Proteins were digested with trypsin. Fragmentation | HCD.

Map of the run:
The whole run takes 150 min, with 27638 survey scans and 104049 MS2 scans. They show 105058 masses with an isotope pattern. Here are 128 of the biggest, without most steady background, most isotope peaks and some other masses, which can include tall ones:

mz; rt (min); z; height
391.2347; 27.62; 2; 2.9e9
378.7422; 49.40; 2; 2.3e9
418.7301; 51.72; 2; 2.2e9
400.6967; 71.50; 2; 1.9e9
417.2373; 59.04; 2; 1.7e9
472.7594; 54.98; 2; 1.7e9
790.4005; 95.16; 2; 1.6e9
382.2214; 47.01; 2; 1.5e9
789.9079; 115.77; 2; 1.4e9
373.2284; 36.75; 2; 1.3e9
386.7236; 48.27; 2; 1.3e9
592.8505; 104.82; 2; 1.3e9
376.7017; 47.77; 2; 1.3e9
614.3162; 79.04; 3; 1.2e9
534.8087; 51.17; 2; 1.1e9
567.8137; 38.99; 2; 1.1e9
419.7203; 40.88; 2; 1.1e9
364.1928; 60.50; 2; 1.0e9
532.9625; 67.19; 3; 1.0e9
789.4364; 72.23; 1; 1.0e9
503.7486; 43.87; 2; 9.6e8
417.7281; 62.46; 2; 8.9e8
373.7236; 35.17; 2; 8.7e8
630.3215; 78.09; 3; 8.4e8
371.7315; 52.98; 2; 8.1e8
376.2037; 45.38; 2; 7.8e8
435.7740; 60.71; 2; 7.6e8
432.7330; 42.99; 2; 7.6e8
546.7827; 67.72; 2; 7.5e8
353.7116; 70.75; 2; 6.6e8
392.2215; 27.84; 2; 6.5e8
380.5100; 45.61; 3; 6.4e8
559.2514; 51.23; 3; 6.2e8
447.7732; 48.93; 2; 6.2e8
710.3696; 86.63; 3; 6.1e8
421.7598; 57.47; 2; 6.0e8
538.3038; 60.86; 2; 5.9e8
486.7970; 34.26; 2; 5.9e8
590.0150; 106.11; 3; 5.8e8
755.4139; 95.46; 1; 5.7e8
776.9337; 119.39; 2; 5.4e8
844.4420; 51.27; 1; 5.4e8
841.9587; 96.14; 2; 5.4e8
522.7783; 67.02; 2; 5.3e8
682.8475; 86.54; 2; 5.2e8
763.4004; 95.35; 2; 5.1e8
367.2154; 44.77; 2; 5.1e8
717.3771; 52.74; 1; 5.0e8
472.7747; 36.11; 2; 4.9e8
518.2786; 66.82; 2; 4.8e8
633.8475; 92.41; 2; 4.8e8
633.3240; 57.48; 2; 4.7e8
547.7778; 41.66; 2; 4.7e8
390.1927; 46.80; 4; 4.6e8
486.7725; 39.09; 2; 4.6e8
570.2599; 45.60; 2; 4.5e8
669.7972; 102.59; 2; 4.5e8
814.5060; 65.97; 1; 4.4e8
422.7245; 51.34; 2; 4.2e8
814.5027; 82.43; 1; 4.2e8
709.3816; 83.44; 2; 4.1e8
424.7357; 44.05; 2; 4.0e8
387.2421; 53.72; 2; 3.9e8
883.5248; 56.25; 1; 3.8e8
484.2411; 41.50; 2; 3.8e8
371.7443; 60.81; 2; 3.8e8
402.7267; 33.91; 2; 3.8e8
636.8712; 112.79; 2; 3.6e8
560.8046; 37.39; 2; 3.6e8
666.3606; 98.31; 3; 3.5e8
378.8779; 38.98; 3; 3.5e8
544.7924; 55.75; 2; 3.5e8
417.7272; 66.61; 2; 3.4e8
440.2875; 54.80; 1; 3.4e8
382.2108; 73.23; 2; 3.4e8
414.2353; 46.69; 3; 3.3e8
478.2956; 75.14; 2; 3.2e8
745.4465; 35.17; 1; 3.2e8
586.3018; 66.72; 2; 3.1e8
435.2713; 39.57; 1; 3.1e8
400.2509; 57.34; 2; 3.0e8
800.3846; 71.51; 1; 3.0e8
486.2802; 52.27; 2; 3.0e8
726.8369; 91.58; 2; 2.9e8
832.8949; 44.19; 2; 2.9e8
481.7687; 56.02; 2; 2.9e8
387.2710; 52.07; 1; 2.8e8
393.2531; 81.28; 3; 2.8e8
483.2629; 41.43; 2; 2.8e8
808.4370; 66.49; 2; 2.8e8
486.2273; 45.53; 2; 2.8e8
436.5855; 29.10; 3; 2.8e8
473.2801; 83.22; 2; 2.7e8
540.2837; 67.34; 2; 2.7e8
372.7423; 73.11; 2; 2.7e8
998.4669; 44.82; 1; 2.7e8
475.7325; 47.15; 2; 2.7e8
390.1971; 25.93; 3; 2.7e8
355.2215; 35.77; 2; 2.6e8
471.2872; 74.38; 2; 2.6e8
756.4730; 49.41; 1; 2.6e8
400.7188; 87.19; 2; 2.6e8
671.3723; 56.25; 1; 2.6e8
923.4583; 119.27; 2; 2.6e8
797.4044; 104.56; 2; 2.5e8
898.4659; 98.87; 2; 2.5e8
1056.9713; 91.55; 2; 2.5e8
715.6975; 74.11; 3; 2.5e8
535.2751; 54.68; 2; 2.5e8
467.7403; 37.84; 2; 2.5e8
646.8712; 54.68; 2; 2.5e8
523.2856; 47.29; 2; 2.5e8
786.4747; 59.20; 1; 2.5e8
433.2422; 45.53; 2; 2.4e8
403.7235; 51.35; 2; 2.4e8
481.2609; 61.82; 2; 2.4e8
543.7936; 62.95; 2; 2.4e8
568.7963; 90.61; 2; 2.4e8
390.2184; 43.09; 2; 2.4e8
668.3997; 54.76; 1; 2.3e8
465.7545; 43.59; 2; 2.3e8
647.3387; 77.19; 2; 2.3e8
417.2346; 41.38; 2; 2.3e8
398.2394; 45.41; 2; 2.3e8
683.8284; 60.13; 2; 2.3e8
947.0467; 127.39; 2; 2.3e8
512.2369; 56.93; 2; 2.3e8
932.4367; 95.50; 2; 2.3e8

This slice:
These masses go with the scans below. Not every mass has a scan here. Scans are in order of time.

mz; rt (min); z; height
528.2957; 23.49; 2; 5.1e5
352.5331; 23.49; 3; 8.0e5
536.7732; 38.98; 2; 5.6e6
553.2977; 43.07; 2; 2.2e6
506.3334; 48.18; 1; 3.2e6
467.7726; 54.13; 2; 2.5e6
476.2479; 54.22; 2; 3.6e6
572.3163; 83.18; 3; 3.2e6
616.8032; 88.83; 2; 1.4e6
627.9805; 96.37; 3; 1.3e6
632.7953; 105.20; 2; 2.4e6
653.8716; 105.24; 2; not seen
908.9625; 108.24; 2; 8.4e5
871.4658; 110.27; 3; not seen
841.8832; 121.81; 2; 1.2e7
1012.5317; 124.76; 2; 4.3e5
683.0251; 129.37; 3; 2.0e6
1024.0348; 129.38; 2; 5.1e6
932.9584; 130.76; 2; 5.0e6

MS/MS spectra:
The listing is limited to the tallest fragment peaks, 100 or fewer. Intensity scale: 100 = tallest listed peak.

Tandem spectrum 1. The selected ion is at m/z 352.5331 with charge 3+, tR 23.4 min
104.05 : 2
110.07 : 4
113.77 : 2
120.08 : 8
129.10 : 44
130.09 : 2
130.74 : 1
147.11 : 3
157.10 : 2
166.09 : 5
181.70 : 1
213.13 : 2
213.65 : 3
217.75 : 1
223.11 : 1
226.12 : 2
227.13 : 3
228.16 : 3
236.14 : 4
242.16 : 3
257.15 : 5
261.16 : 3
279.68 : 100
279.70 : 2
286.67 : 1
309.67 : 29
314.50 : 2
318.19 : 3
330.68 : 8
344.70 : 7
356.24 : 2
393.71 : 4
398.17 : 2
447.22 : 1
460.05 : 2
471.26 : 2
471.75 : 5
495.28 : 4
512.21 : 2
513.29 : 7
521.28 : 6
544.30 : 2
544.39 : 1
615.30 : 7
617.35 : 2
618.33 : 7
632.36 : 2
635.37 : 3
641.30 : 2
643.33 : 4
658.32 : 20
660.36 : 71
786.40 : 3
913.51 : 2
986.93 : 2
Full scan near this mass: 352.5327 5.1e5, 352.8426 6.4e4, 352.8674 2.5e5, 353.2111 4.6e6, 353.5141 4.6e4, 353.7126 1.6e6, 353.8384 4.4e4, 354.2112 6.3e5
Fragment annotation:
- y1 +K, 147.11
- y2 +N, 261.16
- y4 +GE, 447.22
- y6 +PN, 658.32
- y7 +K, 786.40
- y7++, 393.71
- y9++ +GV, 471.75
- y1-H2O, 129.10
- y1-NH3, 130.09
Call: IGVKPNGENK
Match probability: 0.90

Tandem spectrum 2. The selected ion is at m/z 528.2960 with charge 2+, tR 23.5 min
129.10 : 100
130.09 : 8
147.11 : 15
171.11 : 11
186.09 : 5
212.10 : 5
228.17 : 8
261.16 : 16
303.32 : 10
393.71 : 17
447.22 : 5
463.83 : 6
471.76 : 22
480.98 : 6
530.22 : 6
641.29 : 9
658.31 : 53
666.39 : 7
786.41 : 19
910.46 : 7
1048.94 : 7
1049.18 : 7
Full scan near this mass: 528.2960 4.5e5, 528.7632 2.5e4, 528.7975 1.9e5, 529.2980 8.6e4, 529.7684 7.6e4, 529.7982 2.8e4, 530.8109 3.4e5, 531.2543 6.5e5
Same neutral mass as scan 1, in a different charge state and at about the same time. Recurring here: scan 1's y1, y2, y4, y6, y7, y7++ and y9++.
Fragment annotation:
- y1 +K, 147.11
- y2 +N, 261.16
- y4 +GE, 447.22
- y6 +PN, 658.31
- y7 +K, 786.41
- y7++, 393.71
- y9++ +GV, 471.76
- b2 +IG, 171.11
- b7, 666.39
- y1-H2O, 129.10
- y1-NH3, 130.09
- y6-NH3, 641.29
- int. PN, 212.10
- int. VK, 228.17
Call: IGVKPNGENK
Match probability: 0.99

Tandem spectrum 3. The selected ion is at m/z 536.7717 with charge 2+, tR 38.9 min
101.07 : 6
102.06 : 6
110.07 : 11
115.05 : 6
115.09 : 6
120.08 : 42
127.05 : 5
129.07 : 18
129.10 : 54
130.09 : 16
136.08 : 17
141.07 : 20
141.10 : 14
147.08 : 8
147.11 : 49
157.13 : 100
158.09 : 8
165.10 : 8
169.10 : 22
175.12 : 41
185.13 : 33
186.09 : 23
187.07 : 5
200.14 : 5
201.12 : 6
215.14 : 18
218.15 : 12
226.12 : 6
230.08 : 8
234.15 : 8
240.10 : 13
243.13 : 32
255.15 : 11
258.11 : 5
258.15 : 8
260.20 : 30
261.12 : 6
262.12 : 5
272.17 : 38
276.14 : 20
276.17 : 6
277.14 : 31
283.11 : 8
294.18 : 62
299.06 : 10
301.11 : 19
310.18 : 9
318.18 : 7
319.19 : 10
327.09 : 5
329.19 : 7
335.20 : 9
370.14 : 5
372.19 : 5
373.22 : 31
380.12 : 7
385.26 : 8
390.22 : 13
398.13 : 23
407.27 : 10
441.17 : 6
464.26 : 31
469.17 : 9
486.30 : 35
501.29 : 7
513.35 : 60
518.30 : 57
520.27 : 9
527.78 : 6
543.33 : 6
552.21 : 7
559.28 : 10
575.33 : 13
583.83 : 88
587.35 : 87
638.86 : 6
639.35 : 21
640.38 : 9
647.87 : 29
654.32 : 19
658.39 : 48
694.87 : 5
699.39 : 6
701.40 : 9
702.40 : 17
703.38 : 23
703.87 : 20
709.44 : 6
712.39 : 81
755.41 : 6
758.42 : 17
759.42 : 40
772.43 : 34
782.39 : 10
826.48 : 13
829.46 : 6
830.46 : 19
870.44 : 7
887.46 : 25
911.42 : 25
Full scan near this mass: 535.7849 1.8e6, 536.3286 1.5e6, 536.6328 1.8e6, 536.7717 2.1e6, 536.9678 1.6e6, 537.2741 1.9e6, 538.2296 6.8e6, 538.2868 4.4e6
Fragment annotation:
- y1 +R, 175.12
- y2 +P, 272.17
- y3 +T, 373.22
- y4 +L, 486.30
- y5 +T, 587.35
- y5++, 294.18
- y6 +A, 658.39
- y7 +N, 772.43
- y8 +D, 887.46
- b2 +GG, 115.05
- b3 +A, 186.09
- b4 +D, 301.11
- y2-NH3, 255.15
- y6-H2O, 640.38
- y7-NH3, 755.41
- b4-H2O, 283.11
- b5-NH3, 398.13
- b6-NH3, 469.17
- a3, 158.09
Call: GGADNATLTPR
Match probability: 0.99

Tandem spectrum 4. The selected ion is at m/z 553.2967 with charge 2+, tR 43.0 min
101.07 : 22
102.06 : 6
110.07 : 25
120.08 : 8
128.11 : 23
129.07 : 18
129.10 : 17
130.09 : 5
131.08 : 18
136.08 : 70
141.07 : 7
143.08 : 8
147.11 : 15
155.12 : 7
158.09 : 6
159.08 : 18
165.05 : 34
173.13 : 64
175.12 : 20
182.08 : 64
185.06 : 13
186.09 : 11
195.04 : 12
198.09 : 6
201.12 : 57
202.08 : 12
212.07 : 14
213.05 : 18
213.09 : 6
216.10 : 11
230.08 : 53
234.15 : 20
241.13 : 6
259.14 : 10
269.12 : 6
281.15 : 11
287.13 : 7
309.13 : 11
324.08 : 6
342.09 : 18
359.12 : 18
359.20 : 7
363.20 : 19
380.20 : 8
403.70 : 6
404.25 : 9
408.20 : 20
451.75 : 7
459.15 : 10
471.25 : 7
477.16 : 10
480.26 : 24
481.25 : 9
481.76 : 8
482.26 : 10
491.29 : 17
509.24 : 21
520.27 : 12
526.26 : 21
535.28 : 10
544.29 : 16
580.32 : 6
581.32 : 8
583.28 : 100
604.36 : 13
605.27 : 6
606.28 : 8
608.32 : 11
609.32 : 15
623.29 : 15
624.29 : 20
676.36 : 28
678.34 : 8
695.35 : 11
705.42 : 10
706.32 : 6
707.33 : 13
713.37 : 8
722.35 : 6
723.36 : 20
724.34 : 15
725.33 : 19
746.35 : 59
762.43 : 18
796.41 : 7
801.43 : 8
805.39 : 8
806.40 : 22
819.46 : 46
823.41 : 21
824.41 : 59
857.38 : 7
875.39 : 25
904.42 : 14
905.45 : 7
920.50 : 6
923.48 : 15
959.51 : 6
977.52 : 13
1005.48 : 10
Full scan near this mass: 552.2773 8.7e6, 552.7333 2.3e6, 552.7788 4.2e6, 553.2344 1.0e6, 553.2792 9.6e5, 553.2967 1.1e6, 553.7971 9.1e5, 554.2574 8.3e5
Fragment annotation:
- y1 +K, 147.11
- y2 +S, 234.15
- y4 +GI, 404.25
- y5 +S, 491.29
- y6 +I, 604.36
- y7 +T, 705.42
- y8 +G, 762.43
- y9 +G, 819.46
- y10 +T, 920.50
- y11 +G, 977.52
- b2 +GA, 129.07
- b3 +G, 186.09
- b4 +T, 287.13
- y1-H2O, 129.10
- y1-NH3, 130.09
- y10-H2O++, 451.75
- y11-H2O, 959.51
- y11-H2O++, 480.26
- b4-H2O, 269.12
- a2, 101.07
- a3, 158.09
- a4, 259.14
- prec-H2O++, 544.29
Call: GAGTGGTISGISK
Match probability: 0.99

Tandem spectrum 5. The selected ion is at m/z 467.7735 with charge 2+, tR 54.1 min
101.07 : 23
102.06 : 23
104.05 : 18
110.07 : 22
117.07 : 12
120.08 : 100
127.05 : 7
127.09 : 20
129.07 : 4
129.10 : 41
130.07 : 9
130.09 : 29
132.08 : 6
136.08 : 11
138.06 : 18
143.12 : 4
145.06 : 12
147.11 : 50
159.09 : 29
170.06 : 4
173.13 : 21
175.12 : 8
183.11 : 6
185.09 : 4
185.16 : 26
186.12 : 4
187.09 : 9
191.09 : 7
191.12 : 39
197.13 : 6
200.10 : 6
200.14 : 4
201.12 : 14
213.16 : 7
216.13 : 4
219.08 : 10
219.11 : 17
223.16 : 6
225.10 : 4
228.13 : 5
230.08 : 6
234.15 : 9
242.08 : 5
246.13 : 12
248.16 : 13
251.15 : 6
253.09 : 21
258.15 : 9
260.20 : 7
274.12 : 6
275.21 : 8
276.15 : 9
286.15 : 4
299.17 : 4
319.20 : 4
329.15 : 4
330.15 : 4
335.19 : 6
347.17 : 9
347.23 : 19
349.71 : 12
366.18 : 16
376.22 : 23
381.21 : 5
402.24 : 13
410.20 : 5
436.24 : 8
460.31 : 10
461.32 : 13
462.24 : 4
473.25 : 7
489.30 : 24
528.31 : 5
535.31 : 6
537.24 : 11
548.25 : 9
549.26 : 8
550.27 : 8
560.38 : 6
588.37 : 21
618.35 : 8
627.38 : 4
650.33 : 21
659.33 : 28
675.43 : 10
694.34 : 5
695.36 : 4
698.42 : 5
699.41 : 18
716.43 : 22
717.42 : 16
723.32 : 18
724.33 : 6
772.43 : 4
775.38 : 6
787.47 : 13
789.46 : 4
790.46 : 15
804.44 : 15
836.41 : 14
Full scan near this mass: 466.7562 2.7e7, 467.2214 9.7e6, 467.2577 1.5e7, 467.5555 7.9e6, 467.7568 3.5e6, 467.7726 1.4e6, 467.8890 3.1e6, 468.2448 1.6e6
Fragment annotation:
- y1 +K, 147.11
- y2 +T, 248.16
- y3 +A, 319.20
- y4 +G, 376.22
- y5 +I, 489.30
- y6 +V, 588.37
- y7 +Q, 716.43
- y8 +A, 787.47
- b2 +FA, 219.11
- b3 +Q, 347.17
- y1-H2O, 129.10
- y1-NH3, 130.09
- y7-H2O, 698.42
- y7-NH3, 699.41
- y7-H2O++, 349.71
- a2, 191.12
- int. AQV, 299.17
- Q immonium, 101.07
- F immonium, 120.08
Call: FAQVIGATK
Match probability: 0.99
Apparently also in the isolation window: VWDVTTSK, 2+, precursor 468.24. Ions: y2 234.15, b2 286.15, y3 335.19, y4 436.24, y5 535.31, y6 650.33, y7 836.41

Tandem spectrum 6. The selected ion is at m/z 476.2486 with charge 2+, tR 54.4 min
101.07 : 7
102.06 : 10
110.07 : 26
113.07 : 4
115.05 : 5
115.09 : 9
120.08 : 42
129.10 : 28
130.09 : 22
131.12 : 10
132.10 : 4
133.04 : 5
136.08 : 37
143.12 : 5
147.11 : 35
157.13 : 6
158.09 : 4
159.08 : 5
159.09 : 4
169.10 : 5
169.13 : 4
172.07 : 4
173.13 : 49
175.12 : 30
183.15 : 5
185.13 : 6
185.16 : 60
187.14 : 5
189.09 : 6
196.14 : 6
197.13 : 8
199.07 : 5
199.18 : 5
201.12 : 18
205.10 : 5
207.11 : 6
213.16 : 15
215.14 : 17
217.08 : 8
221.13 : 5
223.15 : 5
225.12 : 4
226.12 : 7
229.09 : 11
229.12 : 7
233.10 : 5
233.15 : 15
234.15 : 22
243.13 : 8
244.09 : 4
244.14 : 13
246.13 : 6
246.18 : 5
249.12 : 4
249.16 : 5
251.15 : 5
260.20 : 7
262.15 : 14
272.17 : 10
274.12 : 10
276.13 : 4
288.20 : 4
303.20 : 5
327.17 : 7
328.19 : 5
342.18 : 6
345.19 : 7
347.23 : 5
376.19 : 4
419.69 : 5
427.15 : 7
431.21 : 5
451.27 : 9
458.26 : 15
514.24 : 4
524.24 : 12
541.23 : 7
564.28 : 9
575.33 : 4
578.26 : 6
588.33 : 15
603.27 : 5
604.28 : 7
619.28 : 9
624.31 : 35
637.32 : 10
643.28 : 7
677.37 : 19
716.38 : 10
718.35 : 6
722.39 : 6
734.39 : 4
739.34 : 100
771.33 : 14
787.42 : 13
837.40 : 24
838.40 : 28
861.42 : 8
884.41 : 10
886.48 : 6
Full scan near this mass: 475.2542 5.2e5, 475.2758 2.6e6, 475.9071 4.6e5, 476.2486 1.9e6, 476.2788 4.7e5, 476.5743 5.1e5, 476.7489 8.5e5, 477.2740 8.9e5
Fragment annotation:
- y1 +R, 175.12
- y2 +S, 262.15
- y3 +N, 376.19
- y5 +FT, 624.31
- y6 +D, 739.34
- y7 +V, 838.40
- b2 +IV, 213.16
- b3 +D, 328.19
- y1-NH3, 158.09
- y2-H2O, 244.14
- a2, 185.16
- F immonium, 120.08
Call: IVDFTNSR
Match probability: 0.99

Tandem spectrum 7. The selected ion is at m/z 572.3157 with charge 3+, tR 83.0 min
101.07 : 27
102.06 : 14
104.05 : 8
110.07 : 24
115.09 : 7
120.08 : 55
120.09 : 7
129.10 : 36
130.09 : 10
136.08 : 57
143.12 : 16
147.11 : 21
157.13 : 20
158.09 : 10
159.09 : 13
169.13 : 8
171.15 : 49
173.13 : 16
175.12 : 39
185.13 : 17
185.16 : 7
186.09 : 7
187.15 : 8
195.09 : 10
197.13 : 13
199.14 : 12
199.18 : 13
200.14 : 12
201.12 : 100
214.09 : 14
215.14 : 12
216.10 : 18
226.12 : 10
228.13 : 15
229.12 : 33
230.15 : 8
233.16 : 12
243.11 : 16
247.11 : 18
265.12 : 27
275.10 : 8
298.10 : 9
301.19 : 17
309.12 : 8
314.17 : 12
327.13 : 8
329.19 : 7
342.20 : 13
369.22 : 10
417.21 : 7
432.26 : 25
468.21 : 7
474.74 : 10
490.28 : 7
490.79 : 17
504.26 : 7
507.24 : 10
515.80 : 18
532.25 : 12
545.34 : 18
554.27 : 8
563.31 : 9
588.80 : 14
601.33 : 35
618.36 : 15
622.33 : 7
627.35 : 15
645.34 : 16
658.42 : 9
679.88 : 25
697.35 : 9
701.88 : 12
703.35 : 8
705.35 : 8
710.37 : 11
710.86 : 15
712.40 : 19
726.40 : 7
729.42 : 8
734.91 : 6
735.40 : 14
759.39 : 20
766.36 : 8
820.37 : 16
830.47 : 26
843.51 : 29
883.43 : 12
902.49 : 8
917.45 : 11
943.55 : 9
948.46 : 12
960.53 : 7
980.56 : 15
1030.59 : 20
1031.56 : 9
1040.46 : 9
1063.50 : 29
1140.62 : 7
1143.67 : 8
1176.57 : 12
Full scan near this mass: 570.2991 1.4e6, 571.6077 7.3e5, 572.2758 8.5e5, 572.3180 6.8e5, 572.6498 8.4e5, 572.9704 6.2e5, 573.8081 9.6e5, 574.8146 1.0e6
Fragment annotation:
- y1 +R, 175.12
- y5, 601.33
- y6 +K, 729.42
- y7 +T, 830.47
- y8 +I, 943.55
- y9 +S, 1030.59
- y9++, 515.80
- y10 +L, 1143.67
- y12++ +SQ, 679.88
- b2 +DL, 229.12
- y1-NH3, 158.09
- y6-NH3, 712.40
- y13-H2O++, 734.91
- y13-NH3++, 735.40
- a2, 201.12
- a3, 329.19
- Q immonium, 101.07
- E immonium, 102.06
Call: DLQSQLSITKPELSR
Match probability: 0.99

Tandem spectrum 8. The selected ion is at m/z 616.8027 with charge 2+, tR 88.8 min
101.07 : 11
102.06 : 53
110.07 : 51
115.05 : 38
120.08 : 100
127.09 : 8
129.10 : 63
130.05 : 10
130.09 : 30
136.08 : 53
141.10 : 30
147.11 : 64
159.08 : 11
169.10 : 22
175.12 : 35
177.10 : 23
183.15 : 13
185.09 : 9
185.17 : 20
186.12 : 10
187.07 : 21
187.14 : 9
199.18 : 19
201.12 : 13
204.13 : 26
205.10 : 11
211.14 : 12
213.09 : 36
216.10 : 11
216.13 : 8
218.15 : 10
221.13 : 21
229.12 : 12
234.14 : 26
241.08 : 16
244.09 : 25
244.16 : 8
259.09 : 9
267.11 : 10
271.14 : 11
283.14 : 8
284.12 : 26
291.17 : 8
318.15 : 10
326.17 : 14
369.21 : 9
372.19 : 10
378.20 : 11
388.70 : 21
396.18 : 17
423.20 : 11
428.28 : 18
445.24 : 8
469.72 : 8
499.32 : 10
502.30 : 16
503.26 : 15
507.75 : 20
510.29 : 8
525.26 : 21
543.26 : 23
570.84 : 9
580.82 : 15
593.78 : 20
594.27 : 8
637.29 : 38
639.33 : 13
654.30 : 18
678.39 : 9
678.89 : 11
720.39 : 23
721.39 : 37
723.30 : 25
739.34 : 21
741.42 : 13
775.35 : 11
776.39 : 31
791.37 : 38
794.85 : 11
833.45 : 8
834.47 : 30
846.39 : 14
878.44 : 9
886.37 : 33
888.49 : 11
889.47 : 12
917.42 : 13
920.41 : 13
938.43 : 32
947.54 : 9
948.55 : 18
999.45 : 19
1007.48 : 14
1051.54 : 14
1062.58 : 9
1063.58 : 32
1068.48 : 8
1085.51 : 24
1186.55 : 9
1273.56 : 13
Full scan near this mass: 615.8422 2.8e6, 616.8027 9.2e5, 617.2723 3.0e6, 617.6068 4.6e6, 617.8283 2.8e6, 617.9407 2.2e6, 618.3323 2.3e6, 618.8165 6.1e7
Fragment annotation:
- y1 +K, 147.11
- y2 +S, 234.14
- y4 +YI, 510.29
- y5 +E, 639.33
- y6 +H, 776.39
- y6++, 388.70
- y7 +I, 889.47
- y7++, 445.24
- b5, 594.27
- b6 +E, 723.30
- b7 +Y, 886.37
- b8 +I, 999.45
- y1-H2O, 129.10
- y1-NH3, 130.09
- y2-H2O, 216.13
- b9-H2O, 1068.48
- int. IHEY, 543.26
- E immonium, 102.06
- H immonium, 110.07
- Y immonium, 136.08
Call: C[Pyro-carbamidomethyl]SIIHEYISK
Match probability: 0.70

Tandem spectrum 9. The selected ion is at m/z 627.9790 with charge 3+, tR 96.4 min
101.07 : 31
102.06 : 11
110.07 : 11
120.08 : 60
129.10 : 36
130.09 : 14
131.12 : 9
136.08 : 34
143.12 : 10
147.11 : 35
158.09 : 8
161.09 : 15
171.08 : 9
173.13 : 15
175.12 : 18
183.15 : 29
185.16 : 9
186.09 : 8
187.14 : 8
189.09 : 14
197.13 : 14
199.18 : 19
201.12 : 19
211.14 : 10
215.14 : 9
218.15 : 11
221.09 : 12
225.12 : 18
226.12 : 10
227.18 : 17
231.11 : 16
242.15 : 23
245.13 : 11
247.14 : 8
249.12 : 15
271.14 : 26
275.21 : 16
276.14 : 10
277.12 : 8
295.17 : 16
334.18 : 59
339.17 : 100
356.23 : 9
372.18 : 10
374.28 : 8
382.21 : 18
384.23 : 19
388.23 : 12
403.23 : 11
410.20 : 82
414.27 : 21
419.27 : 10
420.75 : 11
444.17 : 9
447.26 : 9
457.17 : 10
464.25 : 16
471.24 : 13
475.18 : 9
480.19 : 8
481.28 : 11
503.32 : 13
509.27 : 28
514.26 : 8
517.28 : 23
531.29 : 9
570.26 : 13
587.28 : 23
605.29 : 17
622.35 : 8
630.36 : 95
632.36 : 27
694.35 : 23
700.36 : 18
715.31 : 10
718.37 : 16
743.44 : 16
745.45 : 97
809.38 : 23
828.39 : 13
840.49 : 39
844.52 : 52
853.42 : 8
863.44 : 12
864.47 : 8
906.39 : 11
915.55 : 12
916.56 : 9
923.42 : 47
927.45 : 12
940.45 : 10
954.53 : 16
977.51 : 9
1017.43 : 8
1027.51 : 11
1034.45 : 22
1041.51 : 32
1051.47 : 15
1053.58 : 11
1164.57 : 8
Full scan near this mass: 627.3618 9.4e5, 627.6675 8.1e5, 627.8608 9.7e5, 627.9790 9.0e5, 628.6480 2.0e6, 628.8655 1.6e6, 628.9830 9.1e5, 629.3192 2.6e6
Fragment annotation:
- y1 +K, 147.11
- y2 +A, 218.15
- y4 +NA, 403.23
- y5 +Q, 531.29
- y6 +Y, 694.35
- y7 +D, 809.38
- y8 +N, 923.42
- y9 +Q, 1051.47
- y10 +L, 1164.57
- b2 +QF, 276.14
- b5 +ESL, 605.29
- b6 +L, 718.37
- y1-H2O, 129.10
- y1-NH3, 130.09
- y2-NH3, 201.12
- y5-NH3, 514.26
- y6-NH3++, 339.17
- y8-NH3, 906.39
- y9-NH3, 1034.45
- b4-NH3, 475.18
- b5-H2O, 587.28
- b6-H2O, 700.36
- a1, 101.07
- E immonium, 102.06
- F immonium, 120.08
- Y immonium, 136.08
Call: QFESLLLQNDYQNAAK
Match probability: 0.90

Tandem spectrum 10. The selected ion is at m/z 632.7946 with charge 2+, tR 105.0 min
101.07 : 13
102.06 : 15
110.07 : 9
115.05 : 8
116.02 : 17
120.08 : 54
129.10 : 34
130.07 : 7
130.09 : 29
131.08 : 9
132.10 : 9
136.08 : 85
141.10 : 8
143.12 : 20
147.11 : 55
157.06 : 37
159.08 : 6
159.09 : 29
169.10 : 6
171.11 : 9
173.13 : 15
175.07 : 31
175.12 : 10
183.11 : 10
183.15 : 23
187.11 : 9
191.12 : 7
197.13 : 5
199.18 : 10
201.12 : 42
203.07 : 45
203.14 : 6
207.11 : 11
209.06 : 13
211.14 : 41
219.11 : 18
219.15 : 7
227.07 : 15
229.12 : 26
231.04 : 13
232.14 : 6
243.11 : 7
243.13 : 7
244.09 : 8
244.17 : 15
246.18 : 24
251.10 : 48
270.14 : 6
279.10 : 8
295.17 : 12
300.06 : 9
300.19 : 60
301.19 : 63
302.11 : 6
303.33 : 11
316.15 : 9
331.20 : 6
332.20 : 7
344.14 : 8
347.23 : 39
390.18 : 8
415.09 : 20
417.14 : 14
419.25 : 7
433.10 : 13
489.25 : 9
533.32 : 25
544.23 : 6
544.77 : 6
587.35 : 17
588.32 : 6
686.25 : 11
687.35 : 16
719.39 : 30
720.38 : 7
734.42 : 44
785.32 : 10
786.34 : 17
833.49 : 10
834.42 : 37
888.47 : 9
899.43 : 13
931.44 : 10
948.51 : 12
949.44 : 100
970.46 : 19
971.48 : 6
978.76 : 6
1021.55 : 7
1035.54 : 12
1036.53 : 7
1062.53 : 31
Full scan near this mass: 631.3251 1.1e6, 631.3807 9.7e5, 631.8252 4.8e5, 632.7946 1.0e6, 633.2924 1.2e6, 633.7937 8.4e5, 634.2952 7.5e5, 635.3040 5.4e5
Fragment annotation:
- y1 +K, 147.11
- y2 +V, 246.18
- y3 +T, 347.23
- y4 +W, 533.32
- y5 +W, 719.39
- y6 +D, 834.42
- y7 +D, 949.44
- y8 +I, 1062.53
- b2 +SD, 203.07
- b3 +I, 316.15
- y1-H2O, 129.10
- y1-NH3, 130.09
- y7-H2O, 931.44
- a2, 175.07
- int. DID, 344.14
- int. DDW, 417.14
- W immonium, 159.09
Call: SDIDDWWTVK
Match probability: 0.99

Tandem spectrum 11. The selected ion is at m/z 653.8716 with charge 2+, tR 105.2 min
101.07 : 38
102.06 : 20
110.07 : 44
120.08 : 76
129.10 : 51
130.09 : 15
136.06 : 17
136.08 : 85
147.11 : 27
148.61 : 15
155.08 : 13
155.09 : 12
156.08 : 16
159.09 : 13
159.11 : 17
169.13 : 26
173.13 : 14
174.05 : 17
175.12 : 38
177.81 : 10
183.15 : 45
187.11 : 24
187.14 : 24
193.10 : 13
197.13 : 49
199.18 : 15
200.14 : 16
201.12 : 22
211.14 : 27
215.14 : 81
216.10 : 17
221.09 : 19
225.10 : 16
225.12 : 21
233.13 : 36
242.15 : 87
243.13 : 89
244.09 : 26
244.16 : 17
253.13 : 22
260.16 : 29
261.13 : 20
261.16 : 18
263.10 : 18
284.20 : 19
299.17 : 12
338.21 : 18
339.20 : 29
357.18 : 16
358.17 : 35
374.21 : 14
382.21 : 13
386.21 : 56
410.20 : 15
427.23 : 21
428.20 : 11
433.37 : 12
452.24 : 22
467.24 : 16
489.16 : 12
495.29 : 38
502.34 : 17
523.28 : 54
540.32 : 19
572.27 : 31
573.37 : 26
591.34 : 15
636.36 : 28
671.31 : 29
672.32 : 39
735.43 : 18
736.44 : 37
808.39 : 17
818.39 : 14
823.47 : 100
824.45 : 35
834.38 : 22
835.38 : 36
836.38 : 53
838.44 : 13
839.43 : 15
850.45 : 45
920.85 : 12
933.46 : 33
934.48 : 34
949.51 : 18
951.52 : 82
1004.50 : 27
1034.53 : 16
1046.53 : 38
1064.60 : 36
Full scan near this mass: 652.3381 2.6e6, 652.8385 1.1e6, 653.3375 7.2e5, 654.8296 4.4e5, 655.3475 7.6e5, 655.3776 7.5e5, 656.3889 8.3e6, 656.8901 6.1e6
Fragment annotation:
- y1 +R, 175.12
- y4 +TLL, 502.34
- y5 +A, 573.37
- y6 +Y, 736.44
- y7 +S, 823.47
- y8 +Q, 951.52
- y9 +L, 1064.60
- b2 +EL, 243.13
- y8-NH3, 934.48
- b2-H2O, 225.12
- b3-H2O, 338.21
- b4-NH3, 467.24
- a1, 102.06
- a2, 215.14
- Q immonium, 101.07
- Y immonium, 136.08
Call: ELLQSYATLLR
Match probability: 0.99

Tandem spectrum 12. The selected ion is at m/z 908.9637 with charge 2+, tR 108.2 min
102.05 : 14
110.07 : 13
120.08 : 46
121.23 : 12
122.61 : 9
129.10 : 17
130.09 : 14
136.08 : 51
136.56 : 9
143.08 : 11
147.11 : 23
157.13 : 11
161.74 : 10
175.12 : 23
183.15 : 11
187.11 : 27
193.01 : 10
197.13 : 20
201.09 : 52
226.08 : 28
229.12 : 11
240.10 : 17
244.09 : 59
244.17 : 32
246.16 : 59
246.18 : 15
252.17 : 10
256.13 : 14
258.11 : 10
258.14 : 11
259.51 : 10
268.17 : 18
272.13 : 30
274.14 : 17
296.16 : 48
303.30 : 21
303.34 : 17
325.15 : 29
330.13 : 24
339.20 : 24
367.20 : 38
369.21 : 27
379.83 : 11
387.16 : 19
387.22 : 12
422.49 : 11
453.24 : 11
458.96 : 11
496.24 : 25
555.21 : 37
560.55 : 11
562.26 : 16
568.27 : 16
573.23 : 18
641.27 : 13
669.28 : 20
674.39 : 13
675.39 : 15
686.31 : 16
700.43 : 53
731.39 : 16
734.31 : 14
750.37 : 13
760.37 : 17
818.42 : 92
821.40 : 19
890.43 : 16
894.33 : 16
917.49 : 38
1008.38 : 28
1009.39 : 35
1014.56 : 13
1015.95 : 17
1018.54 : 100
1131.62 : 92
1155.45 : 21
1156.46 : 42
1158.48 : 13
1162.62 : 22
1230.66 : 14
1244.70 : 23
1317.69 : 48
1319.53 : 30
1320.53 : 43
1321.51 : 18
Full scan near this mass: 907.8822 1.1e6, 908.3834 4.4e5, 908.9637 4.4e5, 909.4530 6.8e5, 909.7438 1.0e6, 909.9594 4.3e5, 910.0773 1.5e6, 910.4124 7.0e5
Fragment annotation:
- y1 +K, 147.11
- y2 +V, 246.18
- y6, 731.39
- y7 +S, 818.42
- y8 +V, 917.49
- y9 +T, 1018.54
- y10 +L, 1131.62
- y11 +I, 1244.70
- b2 +EN, 244.09
- b6, 686.31
- y1-H2O, 129.10
- y1-NH3, 130.09
- b2-H2O, 226.08
- b3-H2O, 325.15
- b5-H2O, 555.21
- b6-NH3, 669.28
- a1, 102.05
- int. VDD, 330.13
Call: ENVDDILTVSDQELVK
Match probability: 0.99
Apparently also in the isolation window: SVSLLSSESNIPTLIEK, 2+, precursor 909.00. Ions: b2 187.11, b3 274.14, b4 387.22, y11 1230.66, y12 1317.69

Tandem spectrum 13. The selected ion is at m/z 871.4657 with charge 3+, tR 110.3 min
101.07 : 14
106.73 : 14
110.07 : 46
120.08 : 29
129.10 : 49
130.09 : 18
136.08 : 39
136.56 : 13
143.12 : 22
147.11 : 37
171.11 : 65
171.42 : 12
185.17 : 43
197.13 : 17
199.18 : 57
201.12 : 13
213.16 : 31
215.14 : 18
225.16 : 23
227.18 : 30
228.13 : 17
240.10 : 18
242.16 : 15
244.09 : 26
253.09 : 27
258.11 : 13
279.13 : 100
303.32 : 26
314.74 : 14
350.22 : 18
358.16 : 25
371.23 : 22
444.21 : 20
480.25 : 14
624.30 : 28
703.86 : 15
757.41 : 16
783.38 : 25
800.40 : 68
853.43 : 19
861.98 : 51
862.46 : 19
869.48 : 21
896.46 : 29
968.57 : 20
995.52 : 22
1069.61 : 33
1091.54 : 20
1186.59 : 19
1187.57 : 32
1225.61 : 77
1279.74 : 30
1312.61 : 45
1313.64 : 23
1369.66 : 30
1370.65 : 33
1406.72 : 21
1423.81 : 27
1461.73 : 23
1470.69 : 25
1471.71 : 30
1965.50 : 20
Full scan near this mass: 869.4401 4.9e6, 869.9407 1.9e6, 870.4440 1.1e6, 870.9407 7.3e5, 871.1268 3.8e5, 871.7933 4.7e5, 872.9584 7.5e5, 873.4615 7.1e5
Fragment annotation: none made
Call: no confident match

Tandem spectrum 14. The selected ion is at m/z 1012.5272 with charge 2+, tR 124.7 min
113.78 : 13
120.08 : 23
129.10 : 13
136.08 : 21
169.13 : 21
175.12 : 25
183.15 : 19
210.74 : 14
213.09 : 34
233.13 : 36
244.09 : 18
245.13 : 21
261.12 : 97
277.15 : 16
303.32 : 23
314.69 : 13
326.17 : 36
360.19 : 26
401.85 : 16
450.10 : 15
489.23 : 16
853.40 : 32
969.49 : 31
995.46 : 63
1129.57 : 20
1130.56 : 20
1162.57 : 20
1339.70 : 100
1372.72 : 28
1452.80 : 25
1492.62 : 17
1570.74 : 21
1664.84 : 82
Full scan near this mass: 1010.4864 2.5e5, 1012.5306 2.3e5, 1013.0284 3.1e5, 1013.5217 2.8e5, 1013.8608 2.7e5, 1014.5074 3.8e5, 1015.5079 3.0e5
Fragment annotation:
- y1 +R, 175.12
- y7, 853.40
- y9 +YL, 1129.57
- y11 +PI, 1339.70
- y12 +L, 1452.80
- y14 +PD, 1664.84
- b2 +YP, 261.12
- b3 +V, 360.19
- b12, 1372.72
- a2, 233.13
- int. PD, 213.09
- int. IY, 277.15
- int. PDL, 326.17
- Y immonium, 136.08
Call: YPVPDLPIYLNSSYLNR
Match probability: 0.99

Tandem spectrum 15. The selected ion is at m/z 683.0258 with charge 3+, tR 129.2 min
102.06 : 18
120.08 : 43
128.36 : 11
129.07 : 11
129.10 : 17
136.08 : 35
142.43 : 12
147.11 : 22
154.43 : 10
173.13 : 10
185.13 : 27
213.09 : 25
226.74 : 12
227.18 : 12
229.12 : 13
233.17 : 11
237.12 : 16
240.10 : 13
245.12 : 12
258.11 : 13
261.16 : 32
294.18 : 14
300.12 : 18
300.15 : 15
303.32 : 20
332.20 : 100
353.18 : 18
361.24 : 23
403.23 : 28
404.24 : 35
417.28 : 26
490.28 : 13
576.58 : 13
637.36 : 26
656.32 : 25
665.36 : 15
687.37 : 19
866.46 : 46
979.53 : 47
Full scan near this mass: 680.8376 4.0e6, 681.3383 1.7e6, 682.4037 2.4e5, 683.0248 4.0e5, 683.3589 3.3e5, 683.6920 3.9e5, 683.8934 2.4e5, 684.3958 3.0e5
Fragment annotation:
- y1 +K, 147.11
- y3 +TI, 361.24
- y4 +E, 490.28
- y5 +F, 637.36
- y7 +TQ, 866.46
- y8 +L, 979.53
- b2 +EQ, 258.11
- b6, 656.32
- y1-H2O, 129.10
- y12-H2O++, 687.37
- b2-H2O, 240.10
- b3-H2O, 353.18
- a1, 102.06
- int. PDS, 300.12
- int. LEG, 300.15
- F immonium, 120.08
Call: EQLEGVPDSILTQFETIK
Match probability: 0.90

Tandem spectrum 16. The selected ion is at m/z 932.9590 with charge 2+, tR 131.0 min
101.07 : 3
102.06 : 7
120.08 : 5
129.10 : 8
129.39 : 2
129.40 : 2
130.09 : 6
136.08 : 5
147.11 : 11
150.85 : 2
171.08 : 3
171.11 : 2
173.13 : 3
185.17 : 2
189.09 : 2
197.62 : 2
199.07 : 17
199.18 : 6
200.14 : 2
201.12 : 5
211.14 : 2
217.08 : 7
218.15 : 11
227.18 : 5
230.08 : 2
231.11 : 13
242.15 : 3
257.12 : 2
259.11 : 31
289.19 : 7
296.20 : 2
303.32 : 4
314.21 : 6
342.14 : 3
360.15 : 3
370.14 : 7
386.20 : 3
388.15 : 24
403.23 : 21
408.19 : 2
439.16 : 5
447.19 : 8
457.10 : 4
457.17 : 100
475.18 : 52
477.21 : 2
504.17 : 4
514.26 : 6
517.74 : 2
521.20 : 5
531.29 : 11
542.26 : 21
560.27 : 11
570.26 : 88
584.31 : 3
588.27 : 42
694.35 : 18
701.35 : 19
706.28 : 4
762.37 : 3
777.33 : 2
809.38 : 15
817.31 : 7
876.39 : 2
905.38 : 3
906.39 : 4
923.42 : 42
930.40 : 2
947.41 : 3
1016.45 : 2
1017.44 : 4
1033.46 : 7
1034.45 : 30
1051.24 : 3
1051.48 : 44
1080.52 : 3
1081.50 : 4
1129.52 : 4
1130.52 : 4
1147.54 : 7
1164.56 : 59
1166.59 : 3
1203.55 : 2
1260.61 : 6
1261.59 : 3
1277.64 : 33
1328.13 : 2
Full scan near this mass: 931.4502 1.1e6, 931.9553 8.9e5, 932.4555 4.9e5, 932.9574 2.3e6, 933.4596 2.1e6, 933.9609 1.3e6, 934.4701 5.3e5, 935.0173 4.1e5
Against scan 9, this peptide measures about 17.01 Da lighter. Recurring here: scan 9's y2, y4, y5, y6, y7, y8, y9 and y10. Shifted by that mass: scan 9's b5 to 588.27, b6 to 701.35.
Fragment annotation:
- y1 +K, 147.11
- y2 +A, 218.15
- y3 +A, 289.19
- y4 +N, 403.23
- y5 +Q, 531.29
- y6 +Y, 694.35
- y7 +D, 809.38
- y8 +N, 923.42
- y9 +Q, 1051.48
- y10 +L, 1164.56
- y11 +L, 1277.64
- b2 +[Gln->pyro-Glu]-QF, 259.11
- b3 +E, 388.15
- b4 +S, 475.18
- b5 +L, 588.27
- b6 +L, 701.35
- y1-H2O, 129.10
- y1-NH3, 130.09
- y2-H2O, 200.14
- y2-NH3, 201.12
- y4-NH3, 386.20
- y5-NH3, 514.26
- y8-NH3, 906.39
- y9-H2O, 1033.46
- y9-NH3, 1034.45
- y9-NH3++, 517.74
- y10-NH3, 1147.54
- y11-NH3, 1260.61
- b3-H2O, 370.14
- b4-H2O, 457.17
- b5-H2O, 570.26
- a2, 231.11
- a3, 360.15
- a4, 447.19
- a5, 560.27
- int. ES-CO, 189.09
- int. ES-H2O, 199.07
- int. LL-CO, 199.18
- int. ES, 217.08
- int. LL, 227.18
- int. ND, 230.08
- int. LQ, 242.15
- int. NAA, 257.12
- int. SLL-H2O, 296.20
- int. SLL, 314.21
- int. YQNA, 477.21
- int. QNDY, 521.20
- Q immonium, 101.07
- E immonium, 102.06
- F immonium, 120.08
- Y immonium, 136.08
Call: [Gln->pyro-Glu]-QFESLLLQNDYQNAAK
Match probability: 0.99

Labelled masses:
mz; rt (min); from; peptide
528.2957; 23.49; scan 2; IGVKPNGENK
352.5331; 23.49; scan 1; IGVKPNGENK
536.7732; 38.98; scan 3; GGADNATLTPR
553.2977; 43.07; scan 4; GAGTGGTISGISK
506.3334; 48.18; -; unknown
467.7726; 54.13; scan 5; FAQVIGATK
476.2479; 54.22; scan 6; IVDFTNSR
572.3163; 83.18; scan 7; DLQSQLSITKPELSR
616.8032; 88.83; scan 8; C[Pyro-carbamidomethyl]SIIHEYISK (uncertain)
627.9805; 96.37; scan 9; QFESLLLQNDYQNAAK
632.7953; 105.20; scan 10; SDIDDWWTVK
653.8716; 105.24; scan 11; ELLQSYATLLR
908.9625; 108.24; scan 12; ENVDDILTVSDQELVK
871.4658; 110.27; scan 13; unknown
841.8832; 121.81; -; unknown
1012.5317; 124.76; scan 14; YPVPDLPIYLNSSYLNR
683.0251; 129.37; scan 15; EQLEGVPDSILTQFETIK
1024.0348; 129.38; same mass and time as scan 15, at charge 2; EQLEGVPDSILTQFETIK
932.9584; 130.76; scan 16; [Gln->pyro-Glu]-QFESLLLQNDYQNAAK